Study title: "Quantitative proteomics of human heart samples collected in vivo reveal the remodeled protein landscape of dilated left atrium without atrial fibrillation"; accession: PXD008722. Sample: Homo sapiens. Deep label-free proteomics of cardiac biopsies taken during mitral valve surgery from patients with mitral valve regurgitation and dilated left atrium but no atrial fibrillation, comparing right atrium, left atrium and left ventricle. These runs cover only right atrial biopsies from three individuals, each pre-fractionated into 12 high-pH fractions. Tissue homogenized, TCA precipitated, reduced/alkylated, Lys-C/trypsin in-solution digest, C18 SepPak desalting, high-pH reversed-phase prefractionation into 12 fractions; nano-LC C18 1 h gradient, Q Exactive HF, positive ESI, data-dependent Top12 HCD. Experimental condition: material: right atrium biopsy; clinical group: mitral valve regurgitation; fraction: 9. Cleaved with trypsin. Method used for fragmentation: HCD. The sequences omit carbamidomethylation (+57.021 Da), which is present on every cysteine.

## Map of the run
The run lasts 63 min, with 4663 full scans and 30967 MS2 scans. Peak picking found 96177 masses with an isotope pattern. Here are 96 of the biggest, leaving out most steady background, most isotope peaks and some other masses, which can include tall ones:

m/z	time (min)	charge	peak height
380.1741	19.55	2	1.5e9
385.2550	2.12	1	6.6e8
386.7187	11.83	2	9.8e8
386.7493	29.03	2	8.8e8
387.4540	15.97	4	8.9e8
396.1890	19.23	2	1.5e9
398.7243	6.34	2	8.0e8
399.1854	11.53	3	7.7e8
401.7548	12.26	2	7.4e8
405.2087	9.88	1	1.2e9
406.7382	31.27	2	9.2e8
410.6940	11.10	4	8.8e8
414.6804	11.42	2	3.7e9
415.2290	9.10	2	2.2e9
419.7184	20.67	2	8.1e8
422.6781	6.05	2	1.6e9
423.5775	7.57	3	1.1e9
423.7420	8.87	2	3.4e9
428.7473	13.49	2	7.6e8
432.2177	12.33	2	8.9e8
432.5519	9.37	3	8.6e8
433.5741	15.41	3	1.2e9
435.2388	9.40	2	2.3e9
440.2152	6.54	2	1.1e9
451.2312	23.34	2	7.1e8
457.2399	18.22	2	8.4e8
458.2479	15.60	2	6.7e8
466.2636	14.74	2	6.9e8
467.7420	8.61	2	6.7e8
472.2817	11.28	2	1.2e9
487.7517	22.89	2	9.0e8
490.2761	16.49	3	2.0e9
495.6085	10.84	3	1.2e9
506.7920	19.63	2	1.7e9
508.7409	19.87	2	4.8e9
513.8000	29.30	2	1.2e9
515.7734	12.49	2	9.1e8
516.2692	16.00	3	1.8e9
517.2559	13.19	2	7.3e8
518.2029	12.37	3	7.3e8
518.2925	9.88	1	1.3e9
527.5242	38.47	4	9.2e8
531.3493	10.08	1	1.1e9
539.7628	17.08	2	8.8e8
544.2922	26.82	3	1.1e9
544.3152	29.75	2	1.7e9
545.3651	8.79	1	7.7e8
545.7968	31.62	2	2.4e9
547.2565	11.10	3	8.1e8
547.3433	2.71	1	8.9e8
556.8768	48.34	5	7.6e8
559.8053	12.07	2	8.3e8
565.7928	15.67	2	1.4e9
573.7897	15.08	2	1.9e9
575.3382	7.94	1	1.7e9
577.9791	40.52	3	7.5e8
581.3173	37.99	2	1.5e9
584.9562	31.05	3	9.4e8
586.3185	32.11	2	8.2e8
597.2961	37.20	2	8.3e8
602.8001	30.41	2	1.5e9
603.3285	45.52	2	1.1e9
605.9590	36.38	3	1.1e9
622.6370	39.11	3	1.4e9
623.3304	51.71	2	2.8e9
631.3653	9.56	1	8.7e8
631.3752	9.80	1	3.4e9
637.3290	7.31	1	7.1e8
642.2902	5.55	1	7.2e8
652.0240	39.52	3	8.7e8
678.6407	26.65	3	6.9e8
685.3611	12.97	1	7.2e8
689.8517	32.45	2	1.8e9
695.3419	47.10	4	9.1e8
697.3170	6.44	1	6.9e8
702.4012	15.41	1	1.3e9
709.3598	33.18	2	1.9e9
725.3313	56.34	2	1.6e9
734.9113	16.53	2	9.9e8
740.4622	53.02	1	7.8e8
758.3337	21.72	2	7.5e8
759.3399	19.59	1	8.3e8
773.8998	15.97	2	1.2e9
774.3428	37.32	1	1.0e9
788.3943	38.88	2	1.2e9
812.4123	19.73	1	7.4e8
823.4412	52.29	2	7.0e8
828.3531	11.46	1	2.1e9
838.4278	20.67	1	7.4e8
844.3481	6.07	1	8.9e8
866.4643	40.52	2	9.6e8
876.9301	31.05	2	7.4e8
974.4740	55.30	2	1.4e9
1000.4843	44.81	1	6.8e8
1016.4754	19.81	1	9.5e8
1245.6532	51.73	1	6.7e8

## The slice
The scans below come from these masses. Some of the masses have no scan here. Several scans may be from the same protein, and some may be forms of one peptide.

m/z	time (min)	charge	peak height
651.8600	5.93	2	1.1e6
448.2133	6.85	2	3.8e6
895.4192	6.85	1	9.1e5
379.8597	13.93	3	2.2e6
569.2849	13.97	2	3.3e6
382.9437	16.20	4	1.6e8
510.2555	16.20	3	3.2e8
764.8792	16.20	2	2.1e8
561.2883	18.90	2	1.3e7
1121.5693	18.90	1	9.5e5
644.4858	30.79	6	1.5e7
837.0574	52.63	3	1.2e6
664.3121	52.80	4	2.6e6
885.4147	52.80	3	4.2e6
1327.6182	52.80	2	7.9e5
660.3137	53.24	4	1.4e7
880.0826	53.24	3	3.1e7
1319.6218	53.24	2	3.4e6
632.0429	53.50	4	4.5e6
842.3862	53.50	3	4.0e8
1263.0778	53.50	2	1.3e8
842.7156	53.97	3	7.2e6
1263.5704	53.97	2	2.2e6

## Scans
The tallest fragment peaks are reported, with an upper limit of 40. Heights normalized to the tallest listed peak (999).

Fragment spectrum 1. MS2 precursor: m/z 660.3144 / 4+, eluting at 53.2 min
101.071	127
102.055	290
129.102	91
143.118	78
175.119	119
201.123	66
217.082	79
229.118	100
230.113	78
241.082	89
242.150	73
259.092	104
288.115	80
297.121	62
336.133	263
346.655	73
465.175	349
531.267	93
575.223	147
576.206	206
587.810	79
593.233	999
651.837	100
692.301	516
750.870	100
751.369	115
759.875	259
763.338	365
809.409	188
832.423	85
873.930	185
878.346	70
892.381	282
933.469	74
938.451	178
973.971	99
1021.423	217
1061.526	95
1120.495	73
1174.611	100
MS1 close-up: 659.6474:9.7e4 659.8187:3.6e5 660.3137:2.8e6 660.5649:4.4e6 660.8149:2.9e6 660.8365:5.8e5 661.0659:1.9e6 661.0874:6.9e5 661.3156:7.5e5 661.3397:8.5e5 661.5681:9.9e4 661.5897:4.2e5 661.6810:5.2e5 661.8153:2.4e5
Candidate: KKMESDLTQLQSEVEEAVQ(deam)ECR (confidence 85%)
Protein: Myosin-6 (MYH6, P13533)
Ion assignments: imm Q = 101.07, imm E = 102.06, b2 2+ = 129.10, y1 = 175.12, int. DL-CO = 201.12, int. ES = 217.08, int. DL = 229.12, int. TQ = 230.11, int. EE-H2O = 241.08, int. QL = 242.15, int. EE = 259.09, y4-H2O 2+ = 288.12, y4 2+ = 297.12, y5 2+ = 346.66, b9 2+ = 531.27, y4-H2O = 575.22, y4-NH3 = 576.21, b10 2+ = 587.81, y4 = 593.23, b11 2+ = 651.84, y5 = 692.30, b13-H2O 2+ = 750.87, b13-NH3 2+ = 751.37, b13 2+ = 759.88, y6 = 763.34, b14 2+ = 809.41, b7 = 832.42, b15 2+ = 873.93, y7 = 892.38, b8 = 933.47, b16 2+ = 938.45, b17 2+ = 973.97, y8 = 1021.42, b9 = 1061.53, y9 = 1120.50, b10 = 1174.61

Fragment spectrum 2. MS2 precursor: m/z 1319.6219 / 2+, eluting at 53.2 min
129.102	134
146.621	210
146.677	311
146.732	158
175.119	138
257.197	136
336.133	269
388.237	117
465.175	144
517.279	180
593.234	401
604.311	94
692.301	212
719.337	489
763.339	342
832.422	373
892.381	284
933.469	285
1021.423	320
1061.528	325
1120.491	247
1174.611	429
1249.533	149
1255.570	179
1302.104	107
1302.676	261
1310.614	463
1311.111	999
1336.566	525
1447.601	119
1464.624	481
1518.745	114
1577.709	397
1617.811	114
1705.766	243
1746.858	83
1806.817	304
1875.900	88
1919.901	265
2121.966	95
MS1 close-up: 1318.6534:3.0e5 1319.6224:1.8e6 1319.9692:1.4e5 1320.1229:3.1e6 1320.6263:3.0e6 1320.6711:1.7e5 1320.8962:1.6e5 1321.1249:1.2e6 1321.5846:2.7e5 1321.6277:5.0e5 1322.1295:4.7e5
Same neutral mass as scan 1, in a different charge state and at about the same time. The peaks in common include that scan's b10, y1, y4, y5, y6, y7, y8 and y9.
Candidate: KKMESDLTQLQSEVEEAVQ(deam)ECR (confidence 90%)
Protein: Myosin-6 (MYH6, P13533)
Ion assignments: y1 = 175.12, b2 = 257.20, b3 = 388.24, b4 = 517.28, y4 = 593.23, b5 = 604.31, y5 = 692.30, b6 = 719.34, y6 = 763.34, b7 = 832.42, y7 = 892.38, b8 = 933.47, y8 = 1021.42, b9 = 1061.53, y9 = 1120.49, b10 = 1174.61, y10 = 1249.53, y21 2+ = 1255.57, b11 = 1302.68, p-H2O 2+ = 1310.61, p-NH3 2+ = 1311.11, y11 = 1336.57, y12-NH3 = 1447.60, y12 = 1464.62, b13 = 1518.75, y13 = 1577.71, b14 = 1617.81, y14 = 1705.77, b15 = 1746.86, y15 = 1806.82, b16 = 1875.90, y16 = 1919.90, y18 = 2121.97

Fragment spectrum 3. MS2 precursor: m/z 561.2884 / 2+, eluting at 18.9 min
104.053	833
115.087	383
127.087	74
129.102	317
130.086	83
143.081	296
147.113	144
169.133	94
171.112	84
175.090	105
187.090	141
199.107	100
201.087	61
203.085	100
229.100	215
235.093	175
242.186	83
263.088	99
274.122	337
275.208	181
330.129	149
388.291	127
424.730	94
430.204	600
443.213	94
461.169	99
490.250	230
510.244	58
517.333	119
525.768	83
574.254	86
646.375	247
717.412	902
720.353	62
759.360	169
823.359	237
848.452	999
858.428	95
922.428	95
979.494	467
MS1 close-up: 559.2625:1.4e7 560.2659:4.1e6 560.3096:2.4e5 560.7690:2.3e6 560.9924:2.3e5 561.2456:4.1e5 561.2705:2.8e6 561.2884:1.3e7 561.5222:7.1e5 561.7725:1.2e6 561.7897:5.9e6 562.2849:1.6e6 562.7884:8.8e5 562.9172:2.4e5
Candidate: AAMMAEELKK (confidence 99%)
Protein: Myosin-6 (MYH6, P13533) (or a close relative)
Ion assignments: imm M = 104.05, a2 = 115.09, y1-H2O = 129.10, y1-NH3 = 130.09, b2 = 143.08, y1 = 147.11, int. AM-CO = 175.09, int. AE = 201.09, int. AM = 203.09, int. MM-CO = 235.09, int. LK = 242.19, int. MM = 263.09, b3 = 274.12, y2 = 275.21, int. AEE = 330.13, y3 = 388.29, y7 2+ = 424.73, int. AEEL = 443.21, int. MAEE = 461.17, y8 2+ = 490.25, y4 = 517.33, y9 2+ = 525.77, y5 = 646.38, y6 = 717.41, y7 = 848.45, y8 = 979.49

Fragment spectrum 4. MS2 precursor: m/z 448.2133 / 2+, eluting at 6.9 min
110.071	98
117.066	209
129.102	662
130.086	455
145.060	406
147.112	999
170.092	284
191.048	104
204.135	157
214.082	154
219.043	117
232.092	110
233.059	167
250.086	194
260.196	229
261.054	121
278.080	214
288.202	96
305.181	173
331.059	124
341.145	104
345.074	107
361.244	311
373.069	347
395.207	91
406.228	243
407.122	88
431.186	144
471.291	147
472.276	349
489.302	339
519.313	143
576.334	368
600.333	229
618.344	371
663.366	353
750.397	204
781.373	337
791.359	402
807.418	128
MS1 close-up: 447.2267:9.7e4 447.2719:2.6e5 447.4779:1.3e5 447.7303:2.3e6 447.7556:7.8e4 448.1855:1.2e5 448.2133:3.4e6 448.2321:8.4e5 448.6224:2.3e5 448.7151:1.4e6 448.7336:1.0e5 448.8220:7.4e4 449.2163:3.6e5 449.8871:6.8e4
Candidate: NM(diox)EQTIK (confidence 90%)
Protein: Myosin-6 (MYH6, P13533) (or a close relative)
Ion assignments: y1-H2O = 129.10, y1-NH3 = 130.09, y1 = 147.11, a2 = 250.09, y2 = 260.20, b2-NH3 = 261.05, b2 = 278.08, y3 = 361.24, b3 = 407.12, y4-H2O = 471.29, y4-NH3 = 472.28, y4 = 489.30, y5-H2O = 600.33, y5 = 618.34, y6 = 781.37

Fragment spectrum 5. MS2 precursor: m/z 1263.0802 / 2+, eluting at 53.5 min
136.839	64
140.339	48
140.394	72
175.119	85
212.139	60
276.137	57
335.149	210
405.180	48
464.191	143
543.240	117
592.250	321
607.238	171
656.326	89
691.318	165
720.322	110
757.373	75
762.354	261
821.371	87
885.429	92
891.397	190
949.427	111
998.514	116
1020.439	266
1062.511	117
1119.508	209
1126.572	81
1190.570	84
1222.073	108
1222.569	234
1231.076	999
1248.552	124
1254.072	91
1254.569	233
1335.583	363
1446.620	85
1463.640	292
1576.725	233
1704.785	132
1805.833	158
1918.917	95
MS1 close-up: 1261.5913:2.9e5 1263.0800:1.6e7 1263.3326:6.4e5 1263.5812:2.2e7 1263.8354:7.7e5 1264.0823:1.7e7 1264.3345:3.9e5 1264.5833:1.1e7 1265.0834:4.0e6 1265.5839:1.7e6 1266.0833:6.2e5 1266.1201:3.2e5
Candidate: KM(ox)ESDLTQLQSEVEEAVQECR (confidence 99%)
Protein: Myosin-6 (MYH6, P13533)
Ion assignments: y1 = 175.12, b2-CH4SO = 212.14, b2 = 276.14, y2 = 335.15, b3 = 405.18, y3 = 464.19, b5-CH4SO = 543.24, y4 = 592.25, b5 = 607.24, b6-CH4SO = 656.33, y5 = 691.32, b6 = 720.32, b7-CH4SO = 757.37, y6 = 762.35, b7 = 821.37, b8-CH4SO = 885.43, y7 = 891.40, b8 = 949.43, b9-CH4SO = 998.51, y8 = 1020.44, b9 = 1062.51, y9 = 1119.51, b10-CH4SO = 1126.57, b10 = 1190.57, p-CH4SO 2+ = 1231.08, y10 = 1248.55, p-H2O 2+ = 1254.07, p-NH3 2+ = 1254.57, y11 = 1335.58, y12-NH3 = 1446.62, y12 = 1463.64, y13 = 1576.73, y14 = 1704.79, y15 = 1805.83, y16 = 1918.92

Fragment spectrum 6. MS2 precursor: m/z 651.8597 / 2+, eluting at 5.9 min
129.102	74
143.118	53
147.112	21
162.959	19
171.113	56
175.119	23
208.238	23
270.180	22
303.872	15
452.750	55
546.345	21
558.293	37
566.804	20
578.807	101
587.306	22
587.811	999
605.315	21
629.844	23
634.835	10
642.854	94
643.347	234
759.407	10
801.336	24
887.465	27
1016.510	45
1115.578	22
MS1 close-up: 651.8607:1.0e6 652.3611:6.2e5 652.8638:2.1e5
Candidate: AVVEQTERSRK (confidence 99%)
Protein: Myosin-6 (MYH6, P13533) (or a close relative)
Ion assignments: y1-H2O = 129.10, a2 = 143.12, y1 = 147.11, b2 = 171.11, b3 = 270.18, y7 2+ = 452.75, y4 = 546.35, y9-NH3 2+ = 558.29, y9 2+ = 566.80, b10 2+ = 578.81, p-H2O 2+ = 642.85, p-NH3 2+ = 643.35, y6-NH3 = 759.41, y7-NH3 = 887.47, y8-NH3 = 1016.51, y9-NH3 = 1115.58

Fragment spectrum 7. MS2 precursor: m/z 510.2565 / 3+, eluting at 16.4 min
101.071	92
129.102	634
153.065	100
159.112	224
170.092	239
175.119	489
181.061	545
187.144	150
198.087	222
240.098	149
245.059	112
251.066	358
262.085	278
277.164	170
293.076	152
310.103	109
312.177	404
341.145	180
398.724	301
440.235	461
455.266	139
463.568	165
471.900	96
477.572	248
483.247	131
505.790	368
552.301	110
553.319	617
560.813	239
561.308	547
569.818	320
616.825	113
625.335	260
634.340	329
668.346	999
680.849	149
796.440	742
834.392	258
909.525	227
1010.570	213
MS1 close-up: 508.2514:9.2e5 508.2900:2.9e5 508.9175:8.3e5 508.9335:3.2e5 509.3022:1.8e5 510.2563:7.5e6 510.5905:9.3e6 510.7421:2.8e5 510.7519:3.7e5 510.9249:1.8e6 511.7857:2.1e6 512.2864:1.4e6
Candidate: NM(ox)EQTIKDLQHR (confidence 99%)
Protein: Myosin-6 (MYH6, P13533) (or a close relative)
Ion assignments: imm Q = 101.07, y1 = 175.12, b2-CH4SO = 198.09, b2-NH3 = 245.06, b2 = 262.09, y4 2+ = 277.16, y2 = 312.18, y6 2+ = 398.72, y3 = 440.24, y7 2+ = 455.27, y8 2+ = 505.79, y4 = 553.32, y9-H2O 2+ = 560.81, y9-NH3 2+ = 561.31, y9 2+ = 569.82, y10-H2O 2+ = 625.34, y10 2+ = 634.34, y5 = 668.35, y6 = 796.44, y7 = 909.53, y8 = 1010.57

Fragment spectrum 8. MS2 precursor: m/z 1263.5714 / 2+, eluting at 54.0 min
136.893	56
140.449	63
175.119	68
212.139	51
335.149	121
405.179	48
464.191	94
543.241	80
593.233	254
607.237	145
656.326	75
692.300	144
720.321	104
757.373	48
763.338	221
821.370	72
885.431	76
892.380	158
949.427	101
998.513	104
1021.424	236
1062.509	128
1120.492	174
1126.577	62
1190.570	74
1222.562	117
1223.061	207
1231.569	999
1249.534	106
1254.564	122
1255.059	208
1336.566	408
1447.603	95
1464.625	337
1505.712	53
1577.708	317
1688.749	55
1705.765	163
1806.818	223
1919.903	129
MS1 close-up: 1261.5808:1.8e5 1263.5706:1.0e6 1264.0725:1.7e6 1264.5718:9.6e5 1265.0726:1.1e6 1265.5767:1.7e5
Relative to scan 5, the neutral mass is about 0.98 Da heavier. The peaks in common include that scan's b6, b7, b8, b9, b10, y1, y2 and y3. Moved by the same mass: that scan's y4 to 593.23, y5 to 692.30, y6 to 763.34, y7 to 892.38, y8 to 1021.42.
Candidate: KM(ox)ESDLTQLQSEVEEAVQ(deam)ECR (confidence 99%)
Protein: Myosin-6 (MYH6, P13533)
Ion assignments: y1 = 175.12, b2-CH4SO = 212.14, y2 = 335.15, b3 = 405.18, y3 = 464.19, b5-CH4SO = 543.24, y4 = 593.23, b5 = 607.24, b6-CH4SO = 656.33, y5 = 692.30, b6 = 720.32, b7-CH4SO = 757.37, y6 = 763.34, b7 = 821.37, b8-CH4SO = 885.43, y7 = 892.38, b8 = 949.43, b9-CH4SO = 998.51, y8 = 1021.42, b9 = 1062.51, y9 = 1120.49, b10-CH4SO = 1126.58, b10 = 1190.57, p-CH4SO 2+ = 1231.57, y10 = 1249.53, p-H2O 2+ = 1254.56, p-NH3 2+ = 1255.06, y11 = 1336.57, y12-NH3 = 1447.60, y12 = 1464.63, b13 = 1505.71, y13 = 1577.71, y14-NH3 = 1688.75, y14 = 1705.77, y15 = 1806.82, y16 = 1919.90

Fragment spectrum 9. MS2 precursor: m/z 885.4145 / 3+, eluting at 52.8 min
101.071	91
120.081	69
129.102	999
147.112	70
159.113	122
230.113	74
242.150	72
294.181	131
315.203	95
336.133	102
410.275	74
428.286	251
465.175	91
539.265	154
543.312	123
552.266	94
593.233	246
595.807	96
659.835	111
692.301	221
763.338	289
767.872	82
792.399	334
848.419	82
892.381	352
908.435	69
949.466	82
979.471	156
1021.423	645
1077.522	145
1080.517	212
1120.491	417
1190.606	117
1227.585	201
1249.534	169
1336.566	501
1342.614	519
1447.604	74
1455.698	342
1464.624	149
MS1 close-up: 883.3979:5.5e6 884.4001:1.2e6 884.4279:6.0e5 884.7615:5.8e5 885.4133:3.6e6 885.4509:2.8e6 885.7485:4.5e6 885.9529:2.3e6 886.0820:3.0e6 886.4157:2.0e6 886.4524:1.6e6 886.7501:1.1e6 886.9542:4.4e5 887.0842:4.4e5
Relative to scan 2, this peptide measures about 15.99 Da heavier. Shared peaks include that scan's y5, y6, y7, y8, y9, y10, y11 and y12. Moved by the same mass: scan 2's b7 to 848.42, b8 to 949.47, b9 to 1077.52, b10 to 1190.61.
Candidate: KKM(ox)ESDLTQLQSEVEEAVQ(deam)ECR (confidence 90%)
Protein: Myosin-6 (MYH6, P13533)
Ion assignments: imm Q = 101.07, b2 2+ = 129.10, int. TQ = 230.11, int. QL = 242.15, b9 2+ = 539.27, y4 = 593.23, b10 2+ = 595.81, b11 2+ = 659.84, y5 = 692.30, y6 = 763.34, b13 2+ = 767.87, b7 = 848.42, y7 = 892.38, b8 = 949.47, y8 = 1021.42, b9 = 1077.52, y9 = 1120.49, b10 = 1190.61, y10 = 1249.53, y11 = 1336.57, y12-NH3 = 1447.60, y12 = 1464.62

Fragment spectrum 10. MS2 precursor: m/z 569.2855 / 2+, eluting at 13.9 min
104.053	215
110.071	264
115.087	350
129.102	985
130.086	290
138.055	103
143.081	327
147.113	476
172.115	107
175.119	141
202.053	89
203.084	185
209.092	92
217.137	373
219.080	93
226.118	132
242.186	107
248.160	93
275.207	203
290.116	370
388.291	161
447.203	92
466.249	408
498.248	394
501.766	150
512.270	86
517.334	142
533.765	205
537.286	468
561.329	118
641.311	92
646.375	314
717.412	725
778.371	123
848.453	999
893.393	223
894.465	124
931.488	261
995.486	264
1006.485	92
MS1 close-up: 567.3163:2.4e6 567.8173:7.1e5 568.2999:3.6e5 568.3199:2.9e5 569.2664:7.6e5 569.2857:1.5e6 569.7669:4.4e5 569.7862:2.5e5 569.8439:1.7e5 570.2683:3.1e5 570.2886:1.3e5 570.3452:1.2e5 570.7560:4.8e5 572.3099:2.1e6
Compared with scan 3, the neutral mass is about 15.99 Da heavier. Recurring here: scan 3's b2, y1, y2, y3, y4, y5, y6 and y7. Shifted by that mass, divided by the ion's charge: scan 3's b3 to 290.12, y8 to 995.49, y8 2+ to 498.25, y9 2+ to 533.77.
Candidate: AAM(ox)MAEELKK (confidence 99%)
Protein: Myosin-6 (MYH6, P13533) (or a close relative)
Ion assignments: imm M = 104.05, a2 = 115.09, y1-H2O = 129.10, y1-NH3 = 130.09, b2 = 143.08, y1 = 147.11, int. MA = 203.08, int. AM(ox) = 219.08, b3-CH4SO = 226.12, int. LK = 242.19, y2 = 275.21, b3 = 290.12, y3 = 388.29, y8-CH4SO 2+ = 466.25, y8 2+ = 498.25, y9-CH4SO 2+ = 501.77, y4 = 517.33, y9 2+ = 533.77, p-CH4SO 2+ = 537.29, y5 = 646.38, y6 = 717.41, y7 = 848.45, y8-CH4SO = 931.49, y8 = 995.49

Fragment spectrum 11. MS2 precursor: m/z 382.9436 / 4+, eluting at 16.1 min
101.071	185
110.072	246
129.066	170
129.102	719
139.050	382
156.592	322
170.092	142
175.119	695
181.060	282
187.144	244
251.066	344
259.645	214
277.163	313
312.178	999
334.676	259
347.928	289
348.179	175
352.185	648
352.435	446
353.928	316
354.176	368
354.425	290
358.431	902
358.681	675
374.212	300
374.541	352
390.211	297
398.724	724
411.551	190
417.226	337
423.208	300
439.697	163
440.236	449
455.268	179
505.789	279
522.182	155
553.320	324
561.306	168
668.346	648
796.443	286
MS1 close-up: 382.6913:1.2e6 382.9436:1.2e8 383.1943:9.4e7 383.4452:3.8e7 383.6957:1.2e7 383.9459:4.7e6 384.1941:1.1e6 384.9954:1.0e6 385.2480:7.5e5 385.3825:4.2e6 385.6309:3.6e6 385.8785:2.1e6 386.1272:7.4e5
The same neutral mass as scan 7, in a different charge state and at about the same time. The peaks in common include that scan's y3, y4, y4 2+, y5, y6, y6 2+, y7 2+ and y8 2+.
Candidate: NM(ox)EQTIKDLQHR (confidence 99%)
Protein: Myosin-6 (MYH6, P13533) (or a close relative)
Ion assignments: imm Q = 101.07, imm H = 110.07, y2 2+ = 156.59, y1 = 175.12, y4 2+ = 277.16, y2 = 312.18, y5 2+ = 334.68, y6-NH3 2+ = 390.21, y6 2+ = 398.72, y3-NH3 = 423.21, y3 = 440.24, y7 2+ = 455.27, y8 2+ = 505.79, y4 = 553.32, y9-NH3 2+ = 561.31, y5 = 668.35, y6 = 796.44

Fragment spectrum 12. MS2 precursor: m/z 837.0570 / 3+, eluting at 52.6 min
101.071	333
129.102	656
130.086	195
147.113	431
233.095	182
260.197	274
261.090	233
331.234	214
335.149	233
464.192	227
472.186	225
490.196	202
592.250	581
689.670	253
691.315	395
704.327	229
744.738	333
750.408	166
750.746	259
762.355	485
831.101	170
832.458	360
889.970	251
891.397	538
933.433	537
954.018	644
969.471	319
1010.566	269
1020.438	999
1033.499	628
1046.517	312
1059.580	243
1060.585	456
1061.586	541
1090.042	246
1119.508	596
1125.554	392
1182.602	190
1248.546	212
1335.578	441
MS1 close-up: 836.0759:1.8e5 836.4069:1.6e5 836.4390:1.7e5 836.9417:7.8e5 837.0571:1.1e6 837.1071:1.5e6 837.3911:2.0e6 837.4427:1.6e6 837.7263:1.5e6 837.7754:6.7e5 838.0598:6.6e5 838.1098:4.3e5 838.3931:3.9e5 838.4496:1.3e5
Compared with scan 5, this peptide measures about 16.00 Da lighter. The peaks in common include scan 5's y4, y5, y6, y7, y8, y9, y10 and y11. Moved by the same mass: scan 5's b6 to 704.33, b8 to 933.43, b9 to 1046.52.
Candidate: KMESDLTQLQSEVEEAVQECR (confidence 99%)
Protein: Myosin-6 (MYH6, P13533)
Ion assignments: imm Q = 101.07, int. ME-CO = 233.10, int. ME = 261.09, y2 = 335.15, y3 = 464.19, y4 = 592.25, y5 = 691.32, b6 = 704.33, y6 = 762.36, y7 = 891.40, b8 = 933.43, y8 = 1020.44, b9 = 1046.52, y9 = 1119.51, y10 = 1248.55, y11 = 1335.58

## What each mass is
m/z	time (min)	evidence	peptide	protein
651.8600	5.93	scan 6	AVVEQTERSRK	MYH6 (or a close relative)
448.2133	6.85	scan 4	NM(diox)EQTIK	MYH6 (or a close relative)
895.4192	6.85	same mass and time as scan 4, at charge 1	NM(diox)EQTIK	MYH6 (or a close relative)
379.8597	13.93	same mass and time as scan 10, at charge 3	AAM(ox)MAEELKK	MYH6 (or a close relative)
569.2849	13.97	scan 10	AAM(ox)MAEELKK	MYH6 (or a close relative)
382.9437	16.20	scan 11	NM(ox)EQTIKDLQHR	MYH6 (or a close relative)
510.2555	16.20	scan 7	NM(ox)EQTIKDLQHR	MYH6 (or a close relative)
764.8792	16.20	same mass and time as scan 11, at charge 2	NM(ox)EQTIKDLQHR	MYH6 (or a close relative)
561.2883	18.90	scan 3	AAMMAEELKK	MYH6 (or a close relative)
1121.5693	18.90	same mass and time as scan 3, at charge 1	AAMMAEELKK	MYH6 (or a close relative)
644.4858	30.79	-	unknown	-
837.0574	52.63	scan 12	KMESDLTQLQSEVEEAVQECR	MYH6
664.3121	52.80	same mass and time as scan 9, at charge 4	KKM(ox)ESDLTQLQSEVEEAVQ(deam)ECR	MYH6
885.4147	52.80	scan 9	KKM(ox)ESDLTQLQSEVEEAVQ(deam)ECR	MYH6
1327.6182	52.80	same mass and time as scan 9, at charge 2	KKM(ox)ESDLTQLQSEVEEAVQ(deam)ECR	MYH6
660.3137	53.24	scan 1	KKMESDLTQLQSEVEEAVQ(deam)ECR	MYH6
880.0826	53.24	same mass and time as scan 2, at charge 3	KKMESDLTQLQSEVEEAVQ(deam)ECR	MYH6
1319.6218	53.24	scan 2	KKMESDLTQLQSEVEEAVQ(deam)ECR	MYH6
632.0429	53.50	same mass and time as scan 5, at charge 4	KM(ox)ESDLTQLQSEVEEAVQECR	MYH6
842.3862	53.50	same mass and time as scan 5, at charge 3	KM(ox)ESDLTQLQSEVEEAVQECR	MYH6
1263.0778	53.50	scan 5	KM(ox)ESDLTQLQSEVEEAVQECR	MYH6
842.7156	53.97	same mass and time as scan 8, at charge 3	KM(ox)ESDLTQLQSEVEEAVQ(deam)ECR	MYH6
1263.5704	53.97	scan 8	KM(ox)ESDLTQLQSEVEEAVQ(deam)ECR	MYH6

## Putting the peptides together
- Scans 1, 2, 3, 4, 5, 6, 7, 8, 9, 10, 11 and 12: 6 peptides of Myosin-6 (MYH6, P13533). These scans cover residues 1692-1702, 1730-1751, 1764-1773 and 1787-1798 of its 1939 residues. 4 of the peptides could also come from a close relative.